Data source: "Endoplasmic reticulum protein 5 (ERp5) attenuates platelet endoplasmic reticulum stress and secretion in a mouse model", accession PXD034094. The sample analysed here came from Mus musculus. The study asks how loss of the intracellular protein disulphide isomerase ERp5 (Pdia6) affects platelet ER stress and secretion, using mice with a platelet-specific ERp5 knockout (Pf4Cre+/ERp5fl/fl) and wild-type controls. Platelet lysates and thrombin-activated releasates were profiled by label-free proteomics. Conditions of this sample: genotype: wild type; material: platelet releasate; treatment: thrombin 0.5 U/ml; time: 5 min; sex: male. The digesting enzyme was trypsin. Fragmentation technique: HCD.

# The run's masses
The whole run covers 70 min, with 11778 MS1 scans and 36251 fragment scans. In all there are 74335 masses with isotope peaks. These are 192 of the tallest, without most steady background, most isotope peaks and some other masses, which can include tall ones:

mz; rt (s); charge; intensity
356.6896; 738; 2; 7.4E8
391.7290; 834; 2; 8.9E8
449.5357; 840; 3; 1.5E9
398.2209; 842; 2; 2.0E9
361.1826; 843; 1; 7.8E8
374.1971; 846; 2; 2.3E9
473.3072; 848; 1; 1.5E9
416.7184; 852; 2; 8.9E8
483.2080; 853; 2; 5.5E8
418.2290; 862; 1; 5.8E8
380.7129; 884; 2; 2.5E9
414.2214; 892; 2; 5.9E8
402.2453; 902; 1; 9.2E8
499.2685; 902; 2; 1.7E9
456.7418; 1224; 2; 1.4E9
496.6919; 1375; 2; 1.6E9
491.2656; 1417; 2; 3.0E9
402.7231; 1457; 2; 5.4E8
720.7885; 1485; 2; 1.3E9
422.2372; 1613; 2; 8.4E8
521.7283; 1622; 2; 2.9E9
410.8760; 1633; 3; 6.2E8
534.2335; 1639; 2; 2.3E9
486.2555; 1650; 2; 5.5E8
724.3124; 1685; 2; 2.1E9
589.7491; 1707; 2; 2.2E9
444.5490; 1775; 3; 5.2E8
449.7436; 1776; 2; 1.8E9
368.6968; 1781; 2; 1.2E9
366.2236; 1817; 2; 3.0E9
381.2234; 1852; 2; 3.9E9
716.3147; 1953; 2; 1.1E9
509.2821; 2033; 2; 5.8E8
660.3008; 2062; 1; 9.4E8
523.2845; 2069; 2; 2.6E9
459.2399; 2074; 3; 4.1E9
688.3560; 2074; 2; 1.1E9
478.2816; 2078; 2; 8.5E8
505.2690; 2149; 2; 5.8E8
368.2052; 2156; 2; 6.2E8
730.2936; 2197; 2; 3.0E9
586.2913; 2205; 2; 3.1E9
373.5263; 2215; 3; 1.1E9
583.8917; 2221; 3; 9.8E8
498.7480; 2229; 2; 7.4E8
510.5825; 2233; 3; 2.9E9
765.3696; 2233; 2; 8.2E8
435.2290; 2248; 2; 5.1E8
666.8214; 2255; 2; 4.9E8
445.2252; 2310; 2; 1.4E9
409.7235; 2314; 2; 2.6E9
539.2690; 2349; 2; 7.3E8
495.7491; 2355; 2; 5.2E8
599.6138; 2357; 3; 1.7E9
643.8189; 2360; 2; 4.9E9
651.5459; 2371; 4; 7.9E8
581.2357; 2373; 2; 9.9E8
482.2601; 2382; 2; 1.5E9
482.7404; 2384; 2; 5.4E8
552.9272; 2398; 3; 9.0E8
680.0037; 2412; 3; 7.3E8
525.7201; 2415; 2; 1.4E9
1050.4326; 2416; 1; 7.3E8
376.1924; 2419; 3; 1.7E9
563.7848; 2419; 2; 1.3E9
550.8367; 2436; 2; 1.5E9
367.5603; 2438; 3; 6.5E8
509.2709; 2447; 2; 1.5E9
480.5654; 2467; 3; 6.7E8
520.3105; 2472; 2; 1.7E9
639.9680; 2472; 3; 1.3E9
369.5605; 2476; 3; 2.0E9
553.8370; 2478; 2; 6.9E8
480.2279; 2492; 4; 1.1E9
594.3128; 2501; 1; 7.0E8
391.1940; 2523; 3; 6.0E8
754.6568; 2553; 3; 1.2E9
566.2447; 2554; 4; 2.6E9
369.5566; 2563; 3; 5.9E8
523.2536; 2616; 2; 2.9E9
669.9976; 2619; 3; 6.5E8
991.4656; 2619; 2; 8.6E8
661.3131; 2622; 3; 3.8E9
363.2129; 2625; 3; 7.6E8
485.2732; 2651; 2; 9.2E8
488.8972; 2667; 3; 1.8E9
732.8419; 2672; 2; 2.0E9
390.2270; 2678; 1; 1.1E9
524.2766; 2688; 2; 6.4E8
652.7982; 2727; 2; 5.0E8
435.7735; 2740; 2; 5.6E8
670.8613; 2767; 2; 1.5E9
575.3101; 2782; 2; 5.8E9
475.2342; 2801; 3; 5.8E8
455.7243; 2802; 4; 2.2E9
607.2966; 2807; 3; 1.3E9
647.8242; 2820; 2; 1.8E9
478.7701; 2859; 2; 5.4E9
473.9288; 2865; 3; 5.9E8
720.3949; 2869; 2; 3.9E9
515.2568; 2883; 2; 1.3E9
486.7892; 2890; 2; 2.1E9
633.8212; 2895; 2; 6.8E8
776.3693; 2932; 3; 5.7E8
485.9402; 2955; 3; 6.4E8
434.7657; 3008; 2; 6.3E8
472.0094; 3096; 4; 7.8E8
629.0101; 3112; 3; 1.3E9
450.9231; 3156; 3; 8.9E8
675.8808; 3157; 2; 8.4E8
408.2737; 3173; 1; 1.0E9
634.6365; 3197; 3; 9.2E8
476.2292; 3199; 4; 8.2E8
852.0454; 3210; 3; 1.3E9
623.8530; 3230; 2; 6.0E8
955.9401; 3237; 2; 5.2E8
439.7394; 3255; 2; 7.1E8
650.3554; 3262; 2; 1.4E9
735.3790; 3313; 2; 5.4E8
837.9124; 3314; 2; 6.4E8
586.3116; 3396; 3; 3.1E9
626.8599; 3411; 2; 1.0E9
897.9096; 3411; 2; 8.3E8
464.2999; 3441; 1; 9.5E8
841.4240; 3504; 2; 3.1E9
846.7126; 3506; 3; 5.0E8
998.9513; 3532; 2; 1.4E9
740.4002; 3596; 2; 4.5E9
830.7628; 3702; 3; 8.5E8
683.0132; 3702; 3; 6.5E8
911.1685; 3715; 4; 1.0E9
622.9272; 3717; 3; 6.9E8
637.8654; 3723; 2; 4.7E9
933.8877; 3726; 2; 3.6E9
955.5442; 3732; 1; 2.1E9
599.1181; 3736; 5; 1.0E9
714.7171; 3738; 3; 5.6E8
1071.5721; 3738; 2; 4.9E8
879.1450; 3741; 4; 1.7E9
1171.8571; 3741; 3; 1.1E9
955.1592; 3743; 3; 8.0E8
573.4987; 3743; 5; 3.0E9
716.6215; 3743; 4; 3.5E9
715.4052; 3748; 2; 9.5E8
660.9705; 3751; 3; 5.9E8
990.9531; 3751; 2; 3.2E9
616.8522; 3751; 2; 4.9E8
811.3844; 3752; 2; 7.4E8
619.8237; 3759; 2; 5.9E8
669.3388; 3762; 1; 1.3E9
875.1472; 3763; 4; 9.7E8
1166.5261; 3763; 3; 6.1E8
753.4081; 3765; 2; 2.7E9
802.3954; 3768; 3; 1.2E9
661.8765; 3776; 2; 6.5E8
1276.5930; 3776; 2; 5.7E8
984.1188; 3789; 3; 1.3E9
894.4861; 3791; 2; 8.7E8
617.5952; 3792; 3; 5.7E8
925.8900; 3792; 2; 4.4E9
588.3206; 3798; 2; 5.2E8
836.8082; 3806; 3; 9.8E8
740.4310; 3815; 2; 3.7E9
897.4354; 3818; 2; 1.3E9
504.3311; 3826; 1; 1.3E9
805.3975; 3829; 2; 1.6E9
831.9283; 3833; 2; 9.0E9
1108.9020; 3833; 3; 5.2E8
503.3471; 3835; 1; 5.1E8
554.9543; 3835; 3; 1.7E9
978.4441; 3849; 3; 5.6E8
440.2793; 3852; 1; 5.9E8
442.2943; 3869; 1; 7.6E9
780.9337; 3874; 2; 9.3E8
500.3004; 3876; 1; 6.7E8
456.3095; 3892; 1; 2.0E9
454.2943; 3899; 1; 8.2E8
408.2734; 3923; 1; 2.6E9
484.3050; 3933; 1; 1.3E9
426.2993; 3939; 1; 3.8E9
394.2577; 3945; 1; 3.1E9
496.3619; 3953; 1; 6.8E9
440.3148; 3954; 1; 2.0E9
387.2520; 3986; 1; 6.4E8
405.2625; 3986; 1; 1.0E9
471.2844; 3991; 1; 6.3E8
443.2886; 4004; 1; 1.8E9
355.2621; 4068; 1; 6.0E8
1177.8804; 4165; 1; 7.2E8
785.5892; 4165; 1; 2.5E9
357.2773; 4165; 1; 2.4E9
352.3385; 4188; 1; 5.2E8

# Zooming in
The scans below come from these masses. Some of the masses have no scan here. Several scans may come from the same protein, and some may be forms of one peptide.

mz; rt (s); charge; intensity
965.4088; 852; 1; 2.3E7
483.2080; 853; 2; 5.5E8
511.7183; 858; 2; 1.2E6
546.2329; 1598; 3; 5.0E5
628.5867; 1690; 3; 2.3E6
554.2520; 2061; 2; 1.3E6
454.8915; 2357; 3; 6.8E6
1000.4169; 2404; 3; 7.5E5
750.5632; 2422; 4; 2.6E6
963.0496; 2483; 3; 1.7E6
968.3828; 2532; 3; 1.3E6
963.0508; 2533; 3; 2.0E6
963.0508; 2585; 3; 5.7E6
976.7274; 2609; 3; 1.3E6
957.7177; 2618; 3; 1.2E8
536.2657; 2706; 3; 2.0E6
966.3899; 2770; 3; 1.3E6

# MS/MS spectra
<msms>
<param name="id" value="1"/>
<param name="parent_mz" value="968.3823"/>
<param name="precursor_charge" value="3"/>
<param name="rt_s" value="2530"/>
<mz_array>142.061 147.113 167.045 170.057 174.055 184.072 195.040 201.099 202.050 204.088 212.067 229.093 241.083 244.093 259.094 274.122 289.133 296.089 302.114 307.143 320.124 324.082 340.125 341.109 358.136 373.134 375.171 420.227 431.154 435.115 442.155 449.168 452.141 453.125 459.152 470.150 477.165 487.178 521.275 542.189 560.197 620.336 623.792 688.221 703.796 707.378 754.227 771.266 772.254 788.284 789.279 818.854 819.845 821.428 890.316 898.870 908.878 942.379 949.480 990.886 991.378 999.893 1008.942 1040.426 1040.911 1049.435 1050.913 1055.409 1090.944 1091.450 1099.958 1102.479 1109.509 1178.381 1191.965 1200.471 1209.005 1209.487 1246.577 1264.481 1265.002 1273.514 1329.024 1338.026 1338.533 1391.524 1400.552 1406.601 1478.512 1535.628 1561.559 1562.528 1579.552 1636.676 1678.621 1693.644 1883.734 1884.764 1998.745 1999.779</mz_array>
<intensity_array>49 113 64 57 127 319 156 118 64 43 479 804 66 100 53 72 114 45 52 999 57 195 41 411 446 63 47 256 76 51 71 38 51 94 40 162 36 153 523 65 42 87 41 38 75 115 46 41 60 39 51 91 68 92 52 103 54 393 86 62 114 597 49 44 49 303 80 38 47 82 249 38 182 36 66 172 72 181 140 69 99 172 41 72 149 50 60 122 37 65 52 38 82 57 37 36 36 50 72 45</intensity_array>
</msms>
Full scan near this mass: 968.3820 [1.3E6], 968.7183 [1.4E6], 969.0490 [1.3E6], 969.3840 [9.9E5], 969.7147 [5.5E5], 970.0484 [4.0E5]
Suggested sequence: NNEEW[+31.9898]TVDSC[+57.0215]TEC[+57.0215]HC[+57.0215]QNSVTIC[+57.0215]K
Assignment confidence: 90%
Next best: none
Source protein: Thrombospondin-1 (Thbs1, P35441)
Peaks accounted for: 147.113 y1 | 307.143 y2 | 420.227 y3 | 521.275 y4 | 620.336 y5 | 707.378 y6 | 821.428 y7 | 949.480 y8 | 1109.509 y9 | 1246.577 y10 | 623.792 y10++ | 1406.601 y11 | 703.796 y11++ | 1535.628 y12 | 1636.676 y13 | 818.854 y13++ | 898.870 y14++ | 1883.734 y15 | 942.379 y15++ | 1998.745 y16 | 999.893 y16++ | 1049.435 y17++ | 1099.958 y18++ | 1209.005 y19++ | 1273.514 y20++ | 1338.026 y21++ | 229.093 b2 | 358.136 b3 | 487.178 b4 | 289.133 y2-H2O | 990.886 y16-H2O++ | 991.378 y16-NH3++ | 1040.426 y17-H2O++ | 1040.911 y17-NH3++ | 1090.944 y18-H2O++ | 1091.450 y18-NH3++ | 1200.471 y19-NH3++ | 1264.481 y20-H2O++ | 1265.002 y20-NH3++ | 1329.024 y21-H2O++ | 212.067 b2-NH3 | 340.125 b3-H2O | 341.109 b3-NH3 | 470.150 b4-NH3 | 688.221 b5-NH3 | 788.284 b6-H2O | 789.279 b6-NH3 | 201.099 a2 | 241.083 internal EE-H2O | 244.093 internal NE | 259.094 internal EE | 274.122 internal IC[+57.0215] | 302.114 internal W[+31.9898]T-H2O | 320.124 internal W[+31.9898]T | 373.134 internal NEE | 375.171 internal TIC[+57.0215] | 431.154 internal EW[+31.9898]T-H2O | 449.168 internal EW[+31.9898]T | 459.152 internal EEW[+31.9898]-H2O | 477.165 internal EEW[+31.9898] | 1338.533 y21++ iso1

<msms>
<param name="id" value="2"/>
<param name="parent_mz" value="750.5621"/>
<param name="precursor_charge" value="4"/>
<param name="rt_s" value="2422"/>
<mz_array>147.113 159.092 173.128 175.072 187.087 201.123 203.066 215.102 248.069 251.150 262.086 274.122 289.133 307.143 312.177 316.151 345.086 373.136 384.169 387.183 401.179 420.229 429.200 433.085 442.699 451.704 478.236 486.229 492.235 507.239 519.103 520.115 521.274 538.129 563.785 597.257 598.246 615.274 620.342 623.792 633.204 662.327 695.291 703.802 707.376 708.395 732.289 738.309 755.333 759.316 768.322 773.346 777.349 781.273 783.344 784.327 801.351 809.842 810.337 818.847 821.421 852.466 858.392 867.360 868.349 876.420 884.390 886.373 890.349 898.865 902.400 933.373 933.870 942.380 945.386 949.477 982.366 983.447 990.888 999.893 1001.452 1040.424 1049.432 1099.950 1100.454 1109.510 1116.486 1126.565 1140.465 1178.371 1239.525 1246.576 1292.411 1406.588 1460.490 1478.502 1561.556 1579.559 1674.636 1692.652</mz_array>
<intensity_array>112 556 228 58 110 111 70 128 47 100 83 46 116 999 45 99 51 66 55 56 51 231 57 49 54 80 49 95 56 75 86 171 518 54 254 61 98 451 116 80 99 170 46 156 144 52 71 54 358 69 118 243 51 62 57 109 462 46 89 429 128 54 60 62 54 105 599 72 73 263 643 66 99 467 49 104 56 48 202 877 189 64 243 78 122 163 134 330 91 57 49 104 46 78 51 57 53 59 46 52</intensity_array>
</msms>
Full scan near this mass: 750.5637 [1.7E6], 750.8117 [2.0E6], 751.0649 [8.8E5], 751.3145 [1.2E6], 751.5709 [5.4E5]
Relative to scan 1, this peptide measures about 96.09 Da heavier. The peaks in common include scan 1's y11, y11++, y13++, y14++, y15++, y16++, y17++ and y18++.
Suggested sequence: KNNEEWTVDSC[+57.0215]TEC[+57.0215]HC[+57.0215]QNSVTIC[+57.0215]K
Assignment confidence: 99%
Next best: none
Source protein: Thrombospondin-1 (Thbs1, P35441)
Peaks accounted for: 147.113 y1 | 307.143 y2 | 420.229 y3 | 521.274 y4 | 620.342 y5 | 707.376 y6 | 821.421 y7 | 949.477 y8 | 1109.510 y9 | 1246.576 y10 | 623.792 y10++ | 1406.588 y11 | 703.802 y11++ | 768.322 y12++ | 818.847 y13++ | 898.865 y14++ | 942.380 y15++ | 999.893 y16++ | 1049.432 y17++ | 1099.950 y18++ | 486.229 b4 | 615.274 b5 | 801.351 b6 | 401.179 b6++ | 902.400 b7 | 451.704 b7++ | 1116.486 b9 | 289.133 y2-H2O | 695.291 y11-NH3++ | 759.316 y12-H2O++ | 809.842 y13-H2O++ | 810.337 y13-NH3++ | 890.349 y14-NH3++ | 933.373 y15-H2O++ | 933.870 y15-NH3++ | 990.888 y16-H2O++ | 1040.424 y17-H2O++ | 597.257 b5-H2O | 598.246 b5-NH3 | 783.344 b6-H2O | 784.327 b6-NH3 | 884.390 b7-H2O | 442.699 b7-H2O++ | 983.447 b8-H2O | 492.235 b8-H2O++ | 173.128 internal TV-CO | 175.072 internal DS-CO | 201.123 internal TV | 203.066 internal DS | 215.102 internal VD | 248.069 internal SC[+57.0215] | 262.086 internal C[+57.0215]T | 274.122 internal IC[+57.0215] | 316.151 internal TVD | 373.136 internal NEE | 159.092 Imm-W | 1100.454 y18++ iso1

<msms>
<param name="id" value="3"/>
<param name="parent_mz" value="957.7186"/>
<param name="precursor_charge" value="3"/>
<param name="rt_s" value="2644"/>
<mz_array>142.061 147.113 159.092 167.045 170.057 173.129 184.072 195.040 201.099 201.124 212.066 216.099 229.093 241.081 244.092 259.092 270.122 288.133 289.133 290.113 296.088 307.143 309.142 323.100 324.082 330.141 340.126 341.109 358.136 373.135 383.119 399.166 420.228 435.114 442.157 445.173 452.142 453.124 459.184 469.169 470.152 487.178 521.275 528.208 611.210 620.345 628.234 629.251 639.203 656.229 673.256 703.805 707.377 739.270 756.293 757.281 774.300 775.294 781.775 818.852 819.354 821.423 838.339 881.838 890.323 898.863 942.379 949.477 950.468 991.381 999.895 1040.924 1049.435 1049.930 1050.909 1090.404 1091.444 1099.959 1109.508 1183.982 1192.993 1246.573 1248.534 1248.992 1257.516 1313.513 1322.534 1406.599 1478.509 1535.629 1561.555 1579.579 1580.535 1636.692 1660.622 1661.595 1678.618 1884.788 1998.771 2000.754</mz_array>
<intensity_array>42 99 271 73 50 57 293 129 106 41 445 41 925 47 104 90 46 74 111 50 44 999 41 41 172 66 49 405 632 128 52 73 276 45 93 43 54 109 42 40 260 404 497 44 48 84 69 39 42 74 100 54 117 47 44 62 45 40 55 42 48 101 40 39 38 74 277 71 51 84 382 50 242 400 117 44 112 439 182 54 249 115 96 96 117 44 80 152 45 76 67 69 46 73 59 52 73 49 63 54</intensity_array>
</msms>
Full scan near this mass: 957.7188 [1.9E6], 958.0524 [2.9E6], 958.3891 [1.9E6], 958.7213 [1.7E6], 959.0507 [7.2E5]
Relative to scan 1, the neutral mass is about 31.99 Da lighter. Recurring here: that scan's y13, y13++, y14++, y15++, y16, y16++, y17++ and y18++. Moved by the same mass, divided by the ion's charge: scan 1's y19++ to 1192.993, y20++ to 1257.516.
Suggested sequence: NNEEWTVDSC[+57.0215]TEC[+57.0215]HC[+57.0215]QNSVTIC[+57.0215]K
Assignment confidence: 99%
Next best: none
Source protein: Thrombospondin-1 (Thbs1, P35441)
Peaks accounted for: 147.113 y1 | 307.143 y2 | 420.228 y3 | 521.275 y4 | 620.345 y5 | 707.377 y6 | 821.423 y7 | 949.477 y8 | 1109.508 y9 | 1246.573 y10 | 1406.599 y11 | 703.805 y11++ | 1535.629 y12 | 1636.692 y13 | 818.852 y13++ | 898.863 y14++ | 942.379 y15++ | 1998.771 y16 | 999.895 y16++ | 1049.435 y17++ | 1099.959 y18++ | 1192.993 y19++ | 1257.516 y20++ | 229.093 b2 | 358.136 b3 | 487.178 b4 | 673.256 b5 | 774.300 b6 | 289.133 y2-H2O | 290.113 y2-NH3 | 991.381 y16-NH3++ | 1040.924 y17-NH3++ | 1091.444 y18-NH3++ | 1183.982 y19-H2O++ | 1248.992 y20-NH3++ | 1313.513 y21-NH3++ | 212.066 b2-NH3 | 340.126 b3-H2O | 341.109 b3-NH3 | 469.169 b4-H2O | 470.152 b4-NH3 | 656.229 b5-NH3 | 756.293 b6-H2O | 757.281 b6-NH3 | 201.099 a2 | 330.141 a3 | 459.184 a4 | 173.129 internal TV-CO | 201.124 internal TV | 216.099 internal NE-CO | 241.081 internal EE-H2O | 244.092 internal NE | 259.092 internal EE | 270.122 internal WT-H2O | 288.133 internal WT | 373.135 internal NEE | 445.173 internal EEW | 159.092 Imm-W | 819.354 y13++ iso1 | 1049.930 y17++ iso1

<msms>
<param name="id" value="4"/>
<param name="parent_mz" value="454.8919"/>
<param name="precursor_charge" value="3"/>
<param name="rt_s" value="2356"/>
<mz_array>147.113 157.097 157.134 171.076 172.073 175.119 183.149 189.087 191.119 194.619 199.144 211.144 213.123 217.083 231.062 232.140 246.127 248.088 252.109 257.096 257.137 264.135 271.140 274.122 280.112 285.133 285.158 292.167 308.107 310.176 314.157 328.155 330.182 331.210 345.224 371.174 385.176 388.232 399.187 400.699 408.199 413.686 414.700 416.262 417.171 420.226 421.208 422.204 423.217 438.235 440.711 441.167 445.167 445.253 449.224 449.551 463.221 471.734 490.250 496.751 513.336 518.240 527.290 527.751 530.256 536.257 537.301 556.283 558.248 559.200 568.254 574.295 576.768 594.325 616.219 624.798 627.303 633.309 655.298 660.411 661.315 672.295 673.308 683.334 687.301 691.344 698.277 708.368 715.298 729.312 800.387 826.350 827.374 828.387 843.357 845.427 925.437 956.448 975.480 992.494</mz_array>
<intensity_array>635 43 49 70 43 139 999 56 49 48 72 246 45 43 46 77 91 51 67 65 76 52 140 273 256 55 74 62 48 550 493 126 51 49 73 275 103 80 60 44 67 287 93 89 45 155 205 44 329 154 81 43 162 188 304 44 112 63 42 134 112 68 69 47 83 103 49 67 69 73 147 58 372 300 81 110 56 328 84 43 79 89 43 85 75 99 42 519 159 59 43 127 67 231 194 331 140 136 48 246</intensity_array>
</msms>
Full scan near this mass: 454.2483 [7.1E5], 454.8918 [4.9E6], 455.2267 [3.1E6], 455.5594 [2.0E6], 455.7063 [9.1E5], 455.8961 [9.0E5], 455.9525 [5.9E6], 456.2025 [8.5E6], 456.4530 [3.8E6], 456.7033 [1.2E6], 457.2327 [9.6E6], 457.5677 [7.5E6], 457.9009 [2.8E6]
Suggested sequence: PLC[+57.0215]FHNGVQYK
Assignment confidence: 99%
Next best: none
Source protein: Thrombospondin-1 (Thbs1, P35441)
Peaks accounted for: 147.113 y1 | 310.176 y2 | 438.235 y3 | 537.301 y4 | 594.325 y5 | 708.368 y6 | 845.427 y7 | 423.217 y7++ | 992.494 y8 | 496.751 y8++ | 576.768 y9++ | 633.309 y10++ | 211.144 b2 | 371.174 b3 | 518.240 b4 | 655.298 b5 | 328.155 b5++ | 385.176 b6++ | 413.686 b7++ | 925.437 b8 | 463.221 b8++ | 292.167 y2-H2O | 420.226 y3-H2O | 421.208 y3-NH3 | 691.344 y6-NH3 | 414.700 y7-NH3++ | 568.254 y9-NH3++ | 624.798 y10-NH3++ | 183.149 a2 | 490.250 a4 | 627.303 a5 | 157.097 internal GV | 172.073 internal NG | 246.127 internal LC[+57.0215]-CO | 252.109 internal HN | 271.140 internal NGV | 274.122 internal LC[+57.0215] | 280.112 internal C[+57.0215]F-CO | 285.133 internal FH | 285.158 internal GVQ | 308.107 internal C[+57.0215]F | 408.199 internal HNGV | 445.167 internal C[+57.0215]FH | 558.248 internal LC[+57.0215]FH

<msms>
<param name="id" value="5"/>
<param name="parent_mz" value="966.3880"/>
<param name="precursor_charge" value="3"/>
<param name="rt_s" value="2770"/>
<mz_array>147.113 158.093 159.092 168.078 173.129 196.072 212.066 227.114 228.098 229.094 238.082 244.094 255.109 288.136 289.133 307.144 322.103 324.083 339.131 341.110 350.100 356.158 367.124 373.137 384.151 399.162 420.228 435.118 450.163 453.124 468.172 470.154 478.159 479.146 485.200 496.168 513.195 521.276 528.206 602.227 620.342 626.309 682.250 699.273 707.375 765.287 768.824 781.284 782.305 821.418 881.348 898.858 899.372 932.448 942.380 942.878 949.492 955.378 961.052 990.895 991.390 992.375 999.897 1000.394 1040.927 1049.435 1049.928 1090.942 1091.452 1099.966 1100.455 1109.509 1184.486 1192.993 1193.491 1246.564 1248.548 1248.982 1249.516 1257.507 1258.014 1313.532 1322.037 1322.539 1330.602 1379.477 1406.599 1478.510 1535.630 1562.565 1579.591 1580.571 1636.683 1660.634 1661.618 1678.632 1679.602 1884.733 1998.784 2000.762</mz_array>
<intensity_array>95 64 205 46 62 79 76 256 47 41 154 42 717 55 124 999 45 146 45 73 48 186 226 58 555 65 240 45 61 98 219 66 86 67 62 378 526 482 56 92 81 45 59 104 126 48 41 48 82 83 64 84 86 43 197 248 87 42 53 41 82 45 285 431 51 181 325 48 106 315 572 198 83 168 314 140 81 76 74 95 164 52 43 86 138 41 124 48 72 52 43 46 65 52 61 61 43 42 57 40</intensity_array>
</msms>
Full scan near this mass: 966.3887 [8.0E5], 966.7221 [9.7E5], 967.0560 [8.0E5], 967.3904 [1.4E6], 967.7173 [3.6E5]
Relative to scan 3, this peptide measures about 26.01 Da heavier. Recurring here: scan 3's y13, y14++, y15++, y16, y16++, y17++, y19++ and y20++. Moved by the same mass: scan 3's b2 to 255.109, b3 to 384.151, b4 to 513.195, b5 to 699.273.
Suggested sequence: [+26.0157]-NNEEWTVDSC[+57.0215]TEC[+57.0215]HC[+57.0215]QNSVTIC[+57.0215]K
Assignment confidence: 70%
Next best: something unlisted (confidence 30%)
Source protein: Thrombospondin-1 (Thbs1, P35441), if the peptide is right
Peaks accounted for: 147.113 y1 | 307.144 y2 | 420.228 y3 | 521.276 y4 | 620.342 y5 | 707.375 y6 | 821.418 y7 | 1109.509 y9 | 1246.564 y10 | 1406.599 y11 | 1535.630 y12 | 1636.683 y13 | 898.858 y14++ | 942.380 y15++ | 1998.784 y16 | 999.897 y16++ | 1049.435 y17++ | 1192.993 y19++ | 1257.507 y20++ | 1322.037 y21++ | 255.109 b2 | 384.151 b3 | 513.195 b4 | 699.273 b5 | 289.133 y2-H2O | 932.448 y8-NH3 | 990.895 y16-H2O++ | 991.390 y16-NH3++ | 1040.927 y17-NH3++ | 1090.942 y18-H2O++ | 1184.486 y19-NH3++ | 1313.532 y21-NH3++ | 238.082 b2-NH3 | 367.124 b3-NH3 | 496.168 b4-NH3 | 682.250 b5-NH3 | 782.305 b6-H2O | 227.114 a2 | 356.158 a3 | 485.200 a4 | 244.094 internal NE | 288.136 internal WT | 373.137 internal NEE | 478.159 internal SC[+57.0215]TE | 159.092 Imm-W | 942.878 y15++ iso1 | 1000.394 y16++ iso1 | 1049.928 y17++ iso1 | 1091.452 y18-H2O++ iso1 | 1193.491 y19++ iso1 | 1258.014 y20++ iso1 | 1322.539 y21++ iso1

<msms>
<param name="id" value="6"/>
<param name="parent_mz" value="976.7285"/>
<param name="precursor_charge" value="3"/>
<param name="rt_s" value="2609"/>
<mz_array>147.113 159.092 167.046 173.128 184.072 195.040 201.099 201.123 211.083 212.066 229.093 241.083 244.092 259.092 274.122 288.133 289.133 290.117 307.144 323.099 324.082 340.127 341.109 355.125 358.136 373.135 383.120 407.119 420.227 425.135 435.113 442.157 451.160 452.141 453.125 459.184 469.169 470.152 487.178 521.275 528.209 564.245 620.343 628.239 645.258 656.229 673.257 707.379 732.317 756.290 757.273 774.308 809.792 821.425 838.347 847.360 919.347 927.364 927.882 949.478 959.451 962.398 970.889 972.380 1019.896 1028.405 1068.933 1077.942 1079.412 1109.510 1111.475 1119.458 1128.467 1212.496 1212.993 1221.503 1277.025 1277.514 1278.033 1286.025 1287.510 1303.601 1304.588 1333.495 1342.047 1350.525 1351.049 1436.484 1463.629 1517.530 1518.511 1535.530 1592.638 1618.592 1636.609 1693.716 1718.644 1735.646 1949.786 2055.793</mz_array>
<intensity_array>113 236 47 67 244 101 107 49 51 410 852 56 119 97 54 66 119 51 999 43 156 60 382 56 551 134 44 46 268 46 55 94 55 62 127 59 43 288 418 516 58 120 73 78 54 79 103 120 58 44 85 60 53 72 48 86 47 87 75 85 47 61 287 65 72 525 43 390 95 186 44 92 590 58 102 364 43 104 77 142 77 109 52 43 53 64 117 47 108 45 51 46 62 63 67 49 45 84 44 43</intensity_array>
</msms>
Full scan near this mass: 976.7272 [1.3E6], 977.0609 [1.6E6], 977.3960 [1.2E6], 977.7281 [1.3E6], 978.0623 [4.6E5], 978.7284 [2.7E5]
Compared with scan 3, the neutral mass is about 57.03 Da heavier. Recurring here: that scan's y2, y3, y4, y5, y6, y7, y8 and y9. Moved by the same mass, divided by the ion's charge: that scan's y10 to 1303.601, y11 to 1463.629, y11++ to 732.317, y13 to 1693.716, y13++ to 847.360.
Suggested sequence: NNEEWTVDSC[+57.0215]TEC[+57.0215]H[+57.0215]C[+57.0215]QNSVTIC[+57.0215]K
Assignment confidence: 90%
Next best: none
Source protein: Thrombospondin-1 (Thbs1, P35441)
Peaks accounted for: 147.113 y1 | 307.144 y2 | 420.227 y3 | 521.275 y4 | 620.343 y5 | 707.379 y6 | 821.425 y7 | 949.478 y8 | 1109.510 y9 | 1303.601 y10 | 1463.629 y11 | 732.317 y11++ | 1693.716 y13 | 847.360 y13++ | 927.364 y14++ | 970.889 y15++ | 2055.793 y16 | 1028.405 y16++ | 1077.942 y17++ | 1128.467 y18++ | 1221.503 y19++ | 1286.025 y20++ | 1350.525 y21++ | 229.093 b2 | 358.136 b3 | 487.178 b4 | 673.257 b5 | 774.308 b6 | 289.133 y2-H2O | 290.117 y2-NH3 | 838.347 y13-H2O++ | 1019.896 y16-NH3++ | 1068.933 y17-H2O++ | 1119.458 y18-H2O++ | 1212.496 y19-H2O++ | 1212.993 y19-NH3++ | 1277.025 y20-H2O++ | 1277.514 y20-NH3++ | 1342.047 y21-NH3++ | 211.083 b2-H2O | 212.066 b2-NH3 | 340.127 b3-H2O | 341.109 b3-NH3 | 469.169 b4-H2O | 470.152 b4-NH3 | 656.229 b5-NH3 | 756.290 b6-H2O | 757.273 b6-NH3 | 201.099 a2 | 459.184 a4 | 173.128 internal TV-CO | 201.123 internal TV | 241.083 internal EE-H2O | 244.092 internal NE | 259.092 internal EE | 274.122 internal IC[+57.0215] | 288.133 internal WT | 355.125 internal NEE-H2O | 373.135 internal NEE | 159.092 Imm-W

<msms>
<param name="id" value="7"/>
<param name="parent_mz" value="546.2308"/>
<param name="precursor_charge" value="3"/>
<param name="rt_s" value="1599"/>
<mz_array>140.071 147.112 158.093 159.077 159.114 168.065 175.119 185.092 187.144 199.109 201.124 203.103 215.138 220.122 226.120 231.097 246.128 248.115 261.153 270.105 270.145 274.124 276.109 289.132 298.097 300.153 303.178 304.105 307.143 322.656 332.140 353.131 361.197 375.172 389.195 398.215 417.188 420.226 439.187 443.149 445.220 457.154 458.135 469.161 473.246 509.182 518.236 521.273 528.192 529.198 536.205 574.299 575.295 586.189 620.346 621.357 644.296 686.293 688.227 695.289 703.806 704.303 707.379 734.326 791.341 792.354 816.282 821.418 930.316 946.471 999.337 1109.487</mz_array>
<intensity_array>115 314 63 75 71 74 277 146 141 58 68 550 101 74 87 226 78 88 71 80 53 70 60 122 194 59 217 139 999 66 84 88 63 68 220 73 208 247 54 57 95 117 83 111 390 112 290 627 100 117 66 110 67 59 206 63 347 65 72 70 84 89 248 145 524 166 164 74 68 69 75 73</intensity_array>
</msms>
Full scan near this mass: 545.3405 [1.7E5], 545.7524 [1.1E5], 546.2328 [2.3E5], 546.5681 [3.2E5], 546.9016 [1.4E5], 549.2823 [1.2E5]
Against scan 3, this peptide measures about 1234.46 Da lighter. Recurring here: scan 3's y2, y3, y4, y5, y6, y7, y9 and y11++.
Suggested sequence: TEC[+57.0215]HC[+57.0215]QNSVTIC[+57.0215]K
Assignment confidence: 90%
Next best: none
Source protein: Thrombospondin-1 (Thbs1, P35441)
Peaks accounted for: 147.112 y1 | 307.143 y2 | 420.226 y3 | 521.273 y4 | 620.346 y5 | 707.379 y6 | 821.418 y7 | 1109.487 y9 | 703.806 y11++ | 231.097 b2 | 528.192 b4 | 688.227 b5 | 816.282 b6 | 930.316 b7 | 509.182 b8++ | 289.132 y2-H2O | 695.289 y11-NH3++ | 457.154 b7-NH3++ | 999.337 b8-H2O | 203.103 a2 | 187.144 internal TI-CO | 201.124 internal VT | 215.138 internal TI | 246.128 internal IC[+57.0215]-CO | 274.124 internal IC[+57.0215] | 298.097 internal C[+57.0215]H | 375.172 internal TIC[+57.0215] | 586.189 internal C[+57.0215]HC[+57.0215]Q | 704.303 y11++ iso1

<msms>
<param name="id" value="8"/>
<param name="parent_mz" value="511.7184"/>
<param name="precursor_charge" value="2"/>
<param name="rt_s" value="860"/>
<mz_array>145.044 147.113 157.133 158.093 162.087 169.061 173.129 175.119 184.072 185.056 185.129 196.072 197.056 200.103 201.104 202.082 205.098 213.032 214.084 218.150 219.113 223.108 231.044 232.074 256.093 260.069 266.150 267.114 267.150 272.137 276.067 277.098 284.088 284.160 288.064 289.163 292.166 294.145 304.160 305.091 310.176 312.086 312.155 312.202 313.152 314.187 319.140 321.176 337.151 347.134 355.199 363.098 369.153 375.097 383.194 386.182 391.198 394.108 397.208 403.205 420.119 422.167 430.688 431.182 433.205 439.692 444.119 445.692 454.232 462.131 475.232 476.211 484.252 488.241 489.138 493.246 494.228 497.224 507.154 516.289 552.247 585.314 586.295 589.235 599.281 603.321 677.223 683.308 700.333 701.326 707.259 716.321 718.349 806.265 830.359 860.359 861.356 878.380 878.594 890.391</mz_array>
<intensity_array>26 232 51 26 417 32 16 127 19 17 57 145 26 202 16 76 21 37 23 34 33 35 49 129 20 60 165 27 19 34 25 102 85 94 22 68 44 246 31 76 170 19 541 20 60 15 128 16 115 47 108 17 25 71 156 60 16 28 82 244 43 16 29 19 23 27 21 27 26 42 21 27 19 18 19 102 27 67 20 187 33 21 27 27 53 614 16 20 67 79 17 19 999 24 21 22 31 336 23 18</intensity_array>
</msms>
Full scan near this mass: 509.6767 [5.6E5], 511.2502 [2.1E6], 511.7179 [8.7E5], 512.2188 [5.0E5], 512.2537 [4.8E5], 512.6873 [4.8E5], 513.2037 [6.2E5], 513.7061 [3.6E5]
Suggested sequence: [+57.0215]-SC[+57.0215]DSLNNR
Assignment confidence: 85%
Next best: something unlisted (confidence 15%)
Source protein: Thrombospondin-1 (Thbs1, P35441)
Peaks accounted for: 175.119 y1 | 289.163 y2 | 403.205 y3 | 516.289 y4 | 603.321 y5 | 718.349 y6 | 878.380 y7 | 439.692 y7++ | 305.091 b2 | 420.119 b3 | 507.154 b4 | 158.093 y1-NH3 | 272.137 y2-NH3 | 386.182 y3-NH3 | 585.314 y5-H2O | 586.295 y5-NH3 | 700.333 y6-H2O | 701.326 y6-NH3 | 861.356 y7-NH3 | 430.688 y7-H2O++ | 431.182 y7-NH3++ | 489.138 b4-H2O | 277.098 a2 | 276.067 internal C[+57.0215]D | 363.098 internal C[+57.0215]DS

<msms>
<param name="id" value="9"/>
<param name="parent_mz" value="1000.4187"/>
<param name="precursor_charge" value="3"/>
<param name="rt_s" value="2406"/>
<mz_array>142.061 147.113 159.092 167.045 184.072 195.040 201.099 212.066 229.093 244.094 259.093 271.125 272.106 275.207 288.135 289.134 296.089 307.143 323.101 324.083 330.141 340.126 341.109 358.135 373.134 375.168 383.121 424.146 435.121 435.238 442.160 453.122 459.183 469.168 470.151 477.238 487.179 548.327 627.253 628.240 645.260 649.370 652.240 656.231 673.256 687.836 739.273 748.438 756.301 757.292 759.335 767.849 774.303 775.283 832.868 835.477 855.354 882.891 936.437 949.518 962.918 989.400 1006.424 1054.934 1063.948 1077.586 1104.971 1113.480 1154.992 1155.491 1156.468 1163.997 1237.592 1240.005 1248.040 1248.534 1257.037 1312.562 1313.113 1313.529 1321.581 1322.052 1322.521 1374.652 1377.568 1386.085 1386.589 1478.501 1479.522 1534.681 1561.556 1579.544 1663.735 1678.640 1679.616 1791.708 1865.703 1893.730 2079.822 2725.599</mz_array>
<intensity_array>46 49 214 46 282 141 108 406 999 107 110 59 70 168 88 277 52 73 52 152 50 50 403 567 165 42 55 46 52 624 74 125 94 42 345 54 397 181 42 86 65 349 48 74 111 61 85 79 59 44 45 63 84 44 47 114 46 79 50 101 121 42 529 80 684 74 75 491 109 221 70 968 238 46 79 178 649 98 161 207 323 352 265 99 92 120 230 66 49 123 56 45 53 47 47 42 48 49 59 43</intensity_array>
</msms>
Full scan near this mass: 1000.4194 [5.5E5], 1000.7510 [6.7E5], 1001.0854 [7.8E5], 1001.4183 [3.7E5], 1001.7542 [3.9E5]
Compared with scan 6, the neutral mass is about 71.07 Da heavier. Shared peaks include scan 6's b2, b3, b4, b5, b6 and y1. Shifted by that mass, divided by the ion's charge: that scan's y10 to 1374.652 (y11 here), y11 to 1534.681 (y12 here), y11++ to 767.849 (y12++ here), y13++ to 882.891 (y14++ here), y14++ to 962.918 (y15++ here).
Suggested sequence: NNEEWTVDSC[+57.0215]TEC[+57.0215]HC[+57.0215]QNSVTIC[+57.0215]KK
Assignment confidence: 99%
Next best: none
Source protein: Thrombospondin-1 (Thbs1, P35441)
Peaks accounted for: 147.113 y1 | 275.207 y2 | 435.238 y3 | 548.327 y4 | 649.370 y5 | 748.438 y6 | 835.477 y7 | 949.518 y8 | 1077.586 y9 | 1237.592 y10 | 1374.652 y11 | 687.836 y11++ | 1534.681 y12 | 767.849 y12++ | 1663.735 y13 | 882.891 y14++ | 962.918 y15++ | 1006.424 y16++ | 1063.948 y17++ | 1113.480 y18++ | 1163.997 y19++ | 1257.037 y20++ | 1386.085 y22++ | 229.093 b2 | 358.135 b3 | 487.179 b4 | 673.256 b5 | 774.303 b6 | 759.335 y12-NH3++ | 1054.934 y17-H2O++ | 1104.971 y18-NH3++ | 1154.992 y19-H2O++ | 1155.491 y19-NH3++ | 1248.040 y20-H2O++ | 1248.534 y20-NH3++ | 1312.562 y21-H2O++ | 1377.568 y22-NH3++ | 212.066 b2-NH3 | 340.126 b3-H2O | 341.109 b3-NH3 | 469.168 b4-H2O | 470.151 b4-NH3 | 656.231 b5-NH3 | 756.301 b6-H2O | 855.354 b7-H2O | 201.099 a2 | 330.141 a3 | 459.183 a4 | 645.260 a5 | 244.094 internal NE | 259.093 internal EE | 288.135 internal WT | 289.134 internal C[+57.0215]K | 373.134 internal NEE | 375.168 internal TIC[+57.0215] | 159.092 Imm-W | 1386.589 y22++ iso1

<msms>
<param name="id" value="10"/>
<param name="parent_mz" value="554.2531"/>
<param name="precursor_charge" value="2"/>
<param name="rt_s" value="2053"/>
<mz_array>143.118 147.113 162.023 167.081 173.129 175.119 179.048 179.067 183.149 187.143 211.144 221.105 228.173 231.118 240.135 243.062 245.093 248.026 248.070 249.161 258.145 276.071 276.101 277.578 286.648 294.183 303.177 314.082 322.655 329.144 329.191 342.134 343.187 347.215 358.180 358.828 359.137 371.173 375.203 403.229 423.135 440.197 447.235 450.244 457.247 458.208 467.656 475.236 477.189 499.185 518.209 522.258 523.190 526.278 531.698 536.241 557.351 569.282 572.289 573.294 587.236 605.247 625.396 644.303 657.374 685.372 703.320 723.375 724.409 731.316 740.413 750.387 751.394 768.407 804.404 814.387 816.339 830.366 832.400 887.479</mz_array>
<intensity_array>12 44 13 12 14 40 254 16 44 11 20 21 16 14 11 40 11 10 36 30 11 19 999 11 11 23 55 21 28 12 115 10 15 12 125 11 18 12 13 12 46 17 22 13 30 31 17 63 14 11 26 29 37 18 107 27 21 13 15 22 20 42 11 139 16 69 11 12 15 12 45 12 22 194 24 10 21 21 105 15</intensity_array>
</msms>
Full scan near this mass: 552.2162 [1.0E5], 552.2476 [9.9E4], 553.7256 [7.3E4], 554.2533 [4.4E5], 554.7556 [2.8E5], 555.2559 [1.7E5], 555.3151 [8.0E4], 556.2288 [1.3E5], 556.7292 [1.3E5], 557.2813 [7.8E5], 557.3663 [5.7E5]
Suggested sequence: KVSC[+57.0215]PIM[+15.9949]PC[+57.0215]
Assignment confidence: 99%
Next best: none
Source protein: Thrombospondin-1 (Thbs1, P35441)
Peaks accounted for: 179.048 y1 | 276.101 y2 | 423.135 y3 | 228.173 b2 | 475.236 b4 | 572.289 b5 | 286.648 b5++ | 685.372 b6 | 343.187 b6++ | 832.400 b7 | 359.137 y3-CH4SO | 518.209 y4-H2O | 816.339 y7-CH4SO | 211.144 b2-NH3 | 458.208 b4-NH3 | 768.407 b7-CH4SO | 814.387 b7-H2O | 657.374 a6 | 522.258 p-CH4SO++ | 248.070 internal SC[+57.0215] | 358.180 internal PIM[+15.9949] | 371.173 internal C[+57.0215]PI

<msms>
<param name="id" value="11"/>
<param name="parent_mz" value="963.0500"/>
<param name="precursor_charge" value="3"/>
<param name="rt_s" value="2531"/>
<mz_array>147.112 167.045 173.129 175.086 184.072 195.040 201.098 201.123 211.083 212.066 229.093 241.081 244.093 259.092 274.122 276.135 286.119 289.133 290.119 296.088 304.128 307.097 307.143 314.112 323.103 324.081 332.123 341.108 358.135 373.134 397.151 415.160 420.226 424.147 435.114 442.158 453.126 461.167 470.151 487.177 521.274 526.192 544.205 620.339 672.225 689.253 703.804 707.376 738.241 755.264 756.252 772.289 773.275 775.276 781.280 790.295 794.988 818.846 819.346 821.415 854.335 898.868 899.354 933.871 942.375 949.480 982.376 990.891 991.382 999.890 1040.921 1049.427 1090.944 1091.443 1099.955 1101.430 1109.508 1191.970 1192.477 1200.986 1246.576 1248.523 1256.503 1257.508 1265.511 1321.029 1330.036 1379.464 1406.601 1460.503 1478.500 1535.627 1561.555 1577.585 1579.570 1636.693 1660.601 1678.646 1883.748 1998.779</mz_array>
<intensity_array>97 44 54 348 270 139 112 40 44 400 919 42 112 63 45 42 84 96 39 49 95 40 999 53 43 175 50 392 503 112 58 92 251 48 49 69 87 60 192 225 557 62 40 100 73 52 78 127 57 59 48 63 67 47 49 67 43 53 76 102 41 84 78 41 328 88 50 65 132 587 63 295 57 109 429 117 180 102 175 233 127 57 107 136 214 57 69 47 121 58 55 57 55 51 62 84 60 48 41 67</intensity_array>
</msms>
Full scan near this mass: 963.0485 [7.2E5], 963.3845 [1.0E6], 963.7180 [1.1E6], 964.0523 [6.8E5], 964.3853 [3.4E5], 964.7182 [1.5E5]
Relative to scan 3, the neutral mass is about 15.99 Da heavier. The peaks in common include that scan's y13, y13++, y14++, y15++, y16, y16++, y17++ and y18++. Moved by the same mass, divided by the ion's charge: that scan's b5 to 689.253, b6 to 790.295, y19++ to 1200.986, y20++ to 1265.511.
Suggested sequence: NNEEW[+15.9949]TVDSC[+57.0215]TEC[+57.0215]HC[+57.0215]QNSVTIC[+57.0215]K
Assignment confidence: 90%
Next best: none
Source protein: Thrombospondin-1 (Thbs1, P35441)
Peaks accounted for: 147.112 y1 | 307.143 y2 | 420.226 y3 | 521.274 y4 | 620.339 y5 | 707.376 y6 | 821.415 y7 | 949.480 y8 | 1109.508 y9 | 1246.576 y10 | 1406.601 y11 | 703.804 y11++ | 1535.627 y12 | 1636.693 y13 | 818.846 y13++ | 898.868 y14++ | 1883.748 y15 | 942.375 y15++ | 1998.779 y16 | 999.890 y16++ | 1049.427 y17++ | 1099.955 y18++ | 1200.986 y19++ | 1265.511 y20++ | 1330.036 y21++ | 229.093 b2 | 358.135 b3 | 487.177 b4 | 689.253 b5 | 790.295 b6 | 1091.443 b9 | 289.133 y2-H2O | 290.119 y2-NH3 | 933.871 y15-NH3++ | 990.891 y16-H2O++ | 991.382 y16-NH3++ | 1040.921 y17-NH3++ | 1090.944 y18-H2O++ | 1191.970 y19-H2O++ | 1192.477 y19-NH3++ | 1256.503 y20-H2O++ | 1321.029 y21-H2O++ | 211.083 b2-H2O | 212.066 b2-NH3 | 341.108 b3-NH3 | 470.151 b4-NH3 | 672.225 b5-NH3 | 772.289 b6-H2O | 773.275 b6-NH3 | 201.098 a2 | 173.129 internal TV-CO | 201.123 internal TV | 241.081 internal EE-H2O | 244.093 internal NE | 259.092 internal EE | 274.122 internal IC[+57.0215] | 276.135 internal W[+15.9949]T-CO | 286.119 internal W[+15.9949]T-H2O | 304.128 internal W[+15.9949]T | 314.112 internal EW[+15.9949]-H2O | 332.123 internal EW[+15.9949] | 373.134 internal NEE | 461.167 internal EEW[+15.9949] | 819.346 y13++ iso1

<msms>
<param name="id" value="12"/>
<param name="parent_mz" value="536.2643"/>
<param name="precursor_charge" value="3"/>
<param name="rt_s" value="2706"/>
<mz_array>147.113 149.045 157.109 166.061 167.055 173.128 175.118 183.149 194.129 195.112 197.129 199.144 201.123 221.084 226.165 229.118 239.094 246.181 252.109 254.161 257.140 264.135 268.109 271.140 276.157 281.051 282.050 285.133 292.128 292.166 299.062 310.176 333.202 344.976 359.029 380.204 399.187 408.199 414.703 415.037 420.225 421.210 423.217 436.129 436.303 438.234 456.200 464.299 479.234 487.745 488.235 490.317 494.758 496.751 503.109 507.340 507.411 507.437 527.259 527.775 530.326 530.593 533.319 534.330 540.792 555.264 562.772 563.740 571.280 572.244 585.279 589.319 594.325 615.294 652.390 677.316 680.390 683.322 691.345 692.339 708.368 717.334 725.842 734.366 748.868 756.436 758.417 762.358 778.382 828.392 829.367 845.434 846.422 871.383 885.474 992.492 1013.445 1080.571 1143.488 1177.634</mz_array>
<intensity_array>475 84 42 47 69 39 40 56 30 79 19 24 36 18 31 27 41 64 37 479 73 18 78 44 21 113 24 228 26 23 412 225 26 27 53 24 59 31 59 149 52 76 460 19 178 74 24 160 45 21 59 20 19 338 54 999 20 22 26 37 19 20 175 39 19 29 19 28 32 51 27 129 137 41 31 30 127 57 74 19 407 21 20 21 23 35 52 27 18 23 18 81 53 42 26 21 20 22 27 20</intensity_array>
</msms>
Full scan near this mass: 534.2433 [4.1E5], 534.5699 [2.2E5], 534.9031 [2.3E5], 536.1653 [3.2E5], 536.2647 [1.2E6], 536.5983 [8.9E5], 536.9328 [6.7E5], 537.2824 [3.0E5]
Against scan 4, the neutral mass is about 244.12 Da heavier. The peaks in common include that scan's y2, y3, y5, y6, y7, y7++, y8 and y8++. Shifted by that mass, divided by the ion's charge: scan 4's b3 to 615.294 (b5 here), b4 to 762.358 (b6 here), b8++ to 585.279 (b10++ here).
Suggested sequence: RPPLC[+47.9847]FHNGVQYK
Assignment confidence: 90%
Next best: none
Source protein: Thrombospondin-1 (Thbs1, P35441)
Peaks accounted for: 147.113 y1 | 310.176 y2 | 438.234 y3 | 594.325 y5 | 708.368 y6 | 845.434 y7 | 423.217 y7++ | 992.492 y8 | 496.751 y8++ | 1143.488 y9 | 572.244 y9++ | 677.316 y11++ | 725.842 y12++ | 254.161 b2 | 464.299 b4 | 615.294 b5 | 762.358 b6 | 585.279 b10++ | 292.166 y2-H2O | 420.225 y3-H2O | 421.210 y3-NH3 | 691.345 y6-NH3 | 828.392 y7-NH3 | 414.703 y7-NH3++ | 488.235 y8-NH3++ | 563.740 y9-NH3++ | 717.334 y12-NH3++ | 333.202 b3-H2O | 226.165 a2 | 436.303 a4 | 734.366 a6 | 530.593 p-NH3+++ | 195.112 internal PP | 252.109 internal HN | 257.140 internal FH-CO | 264.135 internal QY-CO | 271.140 internal NGV | 285.133 internal FH | 292.128 internal QY | 408.199 internal HNGV | 436.129 internal C[+47.9847]FH | 456.200 internal FHNG

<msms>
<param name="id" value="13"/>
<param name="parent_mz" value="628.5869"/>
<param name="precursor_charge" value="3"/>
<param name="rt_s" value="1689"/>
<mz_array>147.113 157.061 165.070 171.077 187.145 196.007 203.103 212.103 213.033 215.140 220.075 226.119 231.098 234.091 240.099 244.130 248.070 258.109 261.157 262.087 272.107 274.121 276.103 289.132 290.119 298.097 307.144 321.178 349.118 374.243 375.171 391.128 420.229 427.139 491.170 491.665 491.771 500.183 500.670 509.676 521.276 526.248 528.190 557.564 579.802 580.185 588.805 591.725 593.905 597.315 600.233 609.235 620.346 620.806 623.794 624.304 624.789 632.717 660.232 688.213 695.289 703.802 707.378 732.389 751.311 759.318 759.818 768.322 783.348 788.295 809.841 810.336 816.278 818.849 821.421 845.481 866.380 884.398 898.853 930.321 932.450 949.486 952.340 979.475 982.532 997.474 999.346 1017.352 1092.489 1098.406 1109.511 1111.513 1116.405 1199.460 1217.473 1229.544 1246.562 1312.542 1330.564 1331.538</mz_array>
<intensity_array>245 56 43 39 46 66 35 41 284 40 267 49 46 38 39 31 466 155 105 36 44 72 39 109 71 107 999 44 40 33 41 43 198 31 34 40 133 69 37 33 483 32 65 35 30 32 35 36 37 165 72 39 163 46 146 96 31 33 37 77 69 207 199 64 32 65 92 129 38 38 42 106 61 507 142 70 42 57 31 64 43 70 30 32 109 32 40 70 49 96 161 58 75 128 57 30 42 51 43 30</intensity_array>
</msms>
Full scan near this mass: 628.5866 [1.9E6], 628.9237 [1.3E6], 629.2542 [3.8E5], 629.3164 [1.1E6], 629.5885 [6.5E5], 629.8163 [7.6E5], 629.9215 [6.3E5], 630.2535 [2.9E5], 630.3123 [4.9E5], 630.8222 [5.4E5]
Against scan 7, this peptide measures about 247.07 Da heavier. The peaks in common include that scan's y2, y3, y4, y5, y6, y7, y9 and y11++. Moved by the same mass, divided by the ion's charge: scan 7's b8++ to 632.717 (b10++ here).
Suggested sequence: SC[+57.0215]TEC[+57.0215]HC[+57.0215]QNSVTIC[+57.0215]K
Assignment confidence: 99%
Next best: none
Source protein: Thrombospondin-1 (Thbs1, P35441)
Peaks accounted for: 147.113 y1 | 307.144 y2 | 420.229 y3 | 521.276 y4 | 620.346 y5 | 707.378 y6 | 821.421 y7 | 949.486 y8 | 1109.511 y9 | 1246.562 y10 | 623.794 y10++ | 703.802 y11++ | 768.322 y12++ | 818.849 y13++ | 898.853 y14++ | 248.070 b2 | 349.118 b3 | 632.717 b10++ | 289.132 y2-H2O | 290.119 y2-NH3 | 932.450 y8-NH3 | 1092.489 y9-NH3 | 1229.544 y10-NH3 | 695.289 y11-NH3++ | 759.318 y12-H2O++ | 759.818 y12-NH3++ | 809.841 y13-H2O++ | 810.336 y13-NH3++ | 580.185 b9-H2O++ | 220.075 a2 | 187.145 internal TI-CO | 203.103 internal TE-CO | 215.140 internal TI | 231.098 internal TE | 234.091 internal C[+57.0215]T-CO | 262.087 internal C[+57.0215]T | 274.121 internal IC[+57.0215] | 298.097 internal C[+57.0215]H | 375.171 internal TIC[+57.0215] | 391.128 internal C[+57.0215]TE | 427.139 internal EC[+57.0215]H | 528.190 internal TEC[+57.0215]H

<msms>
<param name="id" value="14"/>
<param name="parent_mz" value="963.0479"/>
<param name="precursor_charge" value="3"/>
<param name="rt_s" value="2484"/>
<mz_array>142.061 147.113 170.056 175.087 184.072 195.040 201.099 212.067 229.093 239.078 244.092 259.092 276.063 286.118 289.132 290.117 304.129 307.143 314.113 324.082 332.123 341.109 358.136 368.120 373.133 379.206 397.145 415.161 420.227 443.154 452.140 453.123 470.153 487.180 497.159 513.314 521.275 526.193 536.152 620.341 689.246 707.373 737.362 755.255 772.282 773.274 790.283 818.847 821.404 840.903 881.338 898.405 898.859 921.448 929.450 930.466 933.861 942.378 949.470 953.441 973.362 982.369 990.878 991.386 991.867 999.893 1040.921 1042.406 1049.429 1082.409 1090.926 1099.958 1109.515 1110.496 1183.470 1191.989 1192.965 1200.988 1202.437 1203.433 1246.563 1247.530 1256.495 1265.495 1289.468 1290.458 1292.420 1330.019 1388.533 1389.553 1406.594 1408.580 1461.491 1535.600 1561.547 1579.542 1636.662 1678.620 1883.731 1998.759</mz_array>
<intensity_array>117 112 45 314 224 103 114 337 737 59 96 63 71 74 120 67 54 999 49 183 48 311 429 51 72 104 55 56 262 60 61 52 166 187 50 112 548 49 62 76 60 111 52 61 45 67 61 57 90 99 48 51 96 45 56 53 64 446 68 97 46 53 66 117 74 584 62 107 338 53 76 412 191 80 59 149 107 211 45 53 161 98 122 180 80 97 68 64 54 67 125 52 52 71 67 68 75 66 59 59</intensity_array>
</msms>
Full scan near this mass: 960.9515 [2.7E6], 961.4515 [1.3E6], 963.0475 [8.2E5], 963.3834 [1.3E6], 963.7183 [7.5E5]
Same precursor as scan 11. Recurring here: scan 11's y15++, y16, y16++, y17++, y18++, y19++, y20++ and y21++.
Suggested sequence: NNEEW[+15.9949]TVDSC[+57.0215]TEC[+57.0215]HC[+57.0215]QNSVTIC[+57.0215]K
Assignment confidence: 90%
Next best: none
Source protein: Thrombospondin-1 (Thbs1, P35441)
Peaks accounted for: 147.113 y1 | 307.143 y2 | 420.227 y3 | 521.275 y4 | 620.341 y5 | 707.373 y6 | 949.470 y8 | 1109.515 y9 | 1246.563 y10 | 1406.594 y11 | 1636.662 y13 | 818.847 y13++ | 898.859 y14++ | 1883.731 y15 | 942.378 y15++ | 1998.759 y16 | 999.893 y16++ | 1049.429 y17++ | 1099.958 y18++ | 1200.988 y19++ | 1265.495 y20++ | 1330.019 y21++ | 229.093 b2 | 358.136 b3 | 487.180 b4 | 689.246 b5 | 289.132 y2-H2O | 290.117 y2-NH3 | 1389.553 y11-NH3 | 933.861 y15-NH3++ | 990.878 y16-H2O++ | 991.386 y16-NH3++ | 1040.921 y17-NH3++ | 1090.926 y18-H2O++ | 1191.989 y19-H2O++ | 1256.495 y20-H2O++ | 212.067 b2-NH3 | 341.109 b3-NH3 | 470.153 b4-NH3 | 772.282 b6-H2O | 773.274 b6-NH3 | 201.099 a2 | 244.092 internal NE | 259.092 internal EE | 286.118 internal W[+15.9949]T-H2O | 304.129 internal W[+15.9949]T | 314.113 internal EW[+15.9949]-H2O | 332.123 internal EW[+15.9949] | 373.133 internal NEE

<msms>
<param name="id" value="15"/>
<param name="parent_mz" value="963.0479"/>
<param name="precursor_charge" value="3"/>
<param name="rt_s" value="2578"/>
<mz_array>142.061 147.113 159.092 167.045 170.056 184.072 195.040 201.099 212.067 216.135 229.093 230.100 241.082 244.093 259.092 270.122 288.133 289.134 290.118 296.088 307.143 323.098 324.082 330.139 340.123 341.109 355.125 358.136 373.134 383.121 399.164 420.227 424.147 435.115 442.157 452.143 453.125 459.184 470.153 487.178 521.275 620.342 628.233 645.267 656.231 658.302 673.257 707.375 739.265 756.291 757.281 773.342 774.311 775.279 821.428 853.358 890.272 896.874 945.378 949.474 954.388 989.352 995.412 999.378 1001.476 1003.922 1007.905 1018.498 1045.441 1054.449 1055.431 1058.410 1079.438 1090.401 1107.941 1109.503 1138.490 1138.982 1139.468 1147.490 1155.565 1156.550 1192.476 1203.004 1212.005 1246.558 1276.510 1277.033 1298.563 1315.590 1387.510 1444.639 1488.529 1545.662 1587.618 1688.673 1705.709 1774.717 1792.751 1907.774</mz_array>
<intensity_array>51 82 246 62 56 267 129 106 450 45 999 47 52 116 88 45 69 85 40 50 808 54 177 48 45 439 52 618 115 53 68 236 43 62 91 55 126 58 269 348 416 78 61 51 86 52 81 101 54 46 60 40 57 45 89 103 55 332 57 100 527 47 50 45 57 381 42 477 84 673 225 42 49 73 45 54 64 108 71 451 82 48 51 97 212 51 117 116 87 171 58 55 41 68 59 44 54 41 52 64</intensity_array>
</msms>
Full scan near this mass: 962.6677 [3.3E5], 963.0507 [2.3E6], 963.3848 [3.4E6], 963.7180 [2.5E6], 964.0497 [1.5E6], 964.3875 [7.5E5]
Suggested sequence: NNEEWTVDSC[+57.0215]TEC[+57.0215]H[+15.9949]C[+57.0215]QNSVTIC[+57.0215]K
Assignment confidence: 50%
Next best: something unlisted (confidence 50%)
Source protein: Thrombospondin-1 (Thbs1, P35441), if the peptide is right
Peaks accounted for: 147.113 y1 | 307.143 y2 | 420.227 y3 | 521.275 y4 | 620.342 y5 | 707.375 y6 | 949.474 y8 | 1109.503 y9 | 1107.941 y18++ | 229.093 b2 | 358.136 b3 | 487.178 b4 | 673.257 b5 | 774.311 b6 | 289.134 y2-H2O | 290.118 y2-NH3 | 999.378 y16-NH3++ | 1192.476 y19-NH3++ | 212.067 b2-NH3 | 340.123 b3-H2O | 341.109 b3-NH3 | 470.153 b4-NH3 | 656.231 b5-NH3 | 756.291 b6-H2O | 757.281 b6-NH3 | 1058.410 b9-NH3 | 201.099 a2 | 330.139 a3 | 459.184 a4 | 645.267 a5 | 241.082 internal EE-H2O | 244.093 internal NE | 259.092 internal EE | 270.122 internal WT-H2O | 288.133 internal WT | 355.125 internal NEE-H2O | 373.134 internal NEE | 159.092 Imm-W

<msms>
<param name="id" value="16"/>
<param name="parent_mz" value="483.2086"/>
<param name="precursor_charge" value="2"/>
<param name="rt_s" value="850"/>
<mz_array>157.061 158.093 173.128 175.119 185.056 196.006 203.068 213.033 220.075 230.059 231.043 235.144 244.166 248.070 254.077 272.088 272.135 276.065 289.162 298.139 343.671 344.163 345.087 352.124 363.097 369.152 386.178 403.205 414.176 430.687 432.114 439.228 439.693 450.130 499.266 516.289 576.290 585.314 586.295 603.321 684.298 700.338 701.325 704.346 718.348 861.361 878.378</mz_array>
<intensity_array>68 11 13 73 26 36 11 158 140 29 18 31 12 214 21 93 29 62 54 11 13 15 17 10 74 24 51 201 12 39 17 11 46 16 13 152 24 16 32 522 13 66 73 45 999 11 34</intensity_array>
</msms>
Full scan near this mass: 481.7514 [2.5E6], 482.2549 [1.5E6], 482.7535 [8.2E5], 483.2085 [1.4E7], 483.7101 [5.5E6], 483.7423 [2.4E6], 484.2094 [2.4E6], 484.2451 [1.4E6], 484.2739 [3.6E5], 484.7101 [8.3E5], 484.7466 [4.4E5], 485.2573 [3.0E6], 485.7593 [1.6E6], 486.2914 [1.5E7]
Compared with scan 8, the neutral mass is about 57.02 Da lighter. The peaks in common include that scan's y1, y2, y3, y4, y5, y6, y7 and y7++. Shifted by that mass: that scan's b2 to 248.070, b3 to 363.097, b4 to 450.130.
Suggested sequence: SC[+57.0215]DSLNNR
Assignment confidence: 99%
Next best: none
Source protein: Thrombospondin-1 (Thbs1, P35441)
Peaks accounted for: 175.119 y1 | 289.162 y2 | 403.205 y3 | 516.289 y4 | 603.321 y5 | 718.348 y6 | 878.378 y7 | 439.693 y7++ | 248.070 b2 | 363.097 b3 | 450.130 b4 | 158.093 y1-NH3 | 272.135 y2-NH3 | 386.178 y3-NH3 | 499.266 y4-NH3 | 585.314 y5-H2O | 586.295 y5-NH3 | 700.338 y6-H2O | 701.325 y6-NH3 | 430.687 y7-H2O++ | 230.059 b2-H2O | 345.087 b3-H2O | 432.114 b4-H2O | 220.075 a2 | 185.056 internal DS-H2O | 203.068 internal DS | 276.065 internal C[+57.0215]D

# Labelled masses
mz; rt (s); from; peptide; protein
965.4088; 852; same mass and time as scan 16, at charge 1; SC[+57.0215]DSLNNR; Thbs1
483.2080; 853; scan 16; SC[+57.0215]DSLNNR; Thbs1
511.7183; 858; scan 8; [+57.0215]-SC[+57.0215]DSLNNR; Thbs1
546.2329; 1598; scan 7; TEC[+57.0215]HC[+57.0215]QNSVTIC[+57.0215]K; Thbs1
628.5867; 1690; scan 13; SC[+57.0215]TEC[+57.0215]HC[+57.0215]QNSVTIC[+57.0215]K; Thbs1
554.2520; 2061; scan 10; KVSC[+57.0215]PIM[+15.9949]PC[+57.0215]; Thbs1
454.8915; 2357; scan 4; PLC[+57.0215]FHNGVQYK; Thbs1
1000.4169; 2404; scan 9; NNEEWTVDSC[+57.0215]TEC[+57.0215]HC[+57.0215]QNSVTIC[+57.0215]KK; Thbs1
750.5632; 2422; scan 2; KNNEEWTVDSC[+57.0215]TEC[+57.0215]HC[+57.0215]QNSVTIC[+57.0215]K; Thbs1
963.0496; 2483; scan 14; NNEEW[+15.9949]TVDSC[+57.0215]TEC[+57.0215]HC[+57.0215]QNSVTIC[+57.0215]K; Thbs1
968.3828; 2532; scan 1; NNEEW[+31.9898]TVDSC[+57.0215]TEC[+57.0215]HC[+57.0215]QNSVTIC[+57.0215]K; Thbs1
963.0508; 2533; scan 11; NNEEW[+15.9949]TVDSC[+57.0215]TEC[+57.0215]HC[+57.0215]QNSVTIC[+57.0215]K; Thbs1
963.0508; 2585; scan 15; NNEEWTVDSC[+57.0215]TEC[+57.0215]H[+15.9949]C[+57.0215]QNSVTIC[+57.0215]K (only a guess); Thbs1, if the peptide is right
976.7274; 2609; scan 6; NNEEWTVDSC[+57.0215]TEC[+57.0215]H[+57.0215]C[+57.0215]QNSVTIC[+57.0215]K; Thbs1
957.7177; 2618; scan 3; NNEEWTVDSC[+57.0215]TEC[+57.0215]HC[+57.0215]QNSVTIC[+57.0215]K; Thbs1
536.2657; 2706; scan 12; RPPLC[+47.9847]FHNGVQYK; Thbs1
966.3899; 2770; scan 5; [+26.0157]-NNEEWTVDSC[+57.0215]TEC[+57.0215]HC[+57.0215]QNSVTIC[+57.0215]K (uncertain); Thbs1, if the peptide is right

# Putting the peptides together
- Scans 1, 2, 3, 4, 6, 7, 8, 9, 10, 11, 12, 13, 14 and 16: 9 peptides of Thrombospondin-1 (Thbs1, P35441). These scans cover residues 314-358 and 405-412 of its 1170 residues. Scans 5 and 15 may belong here too.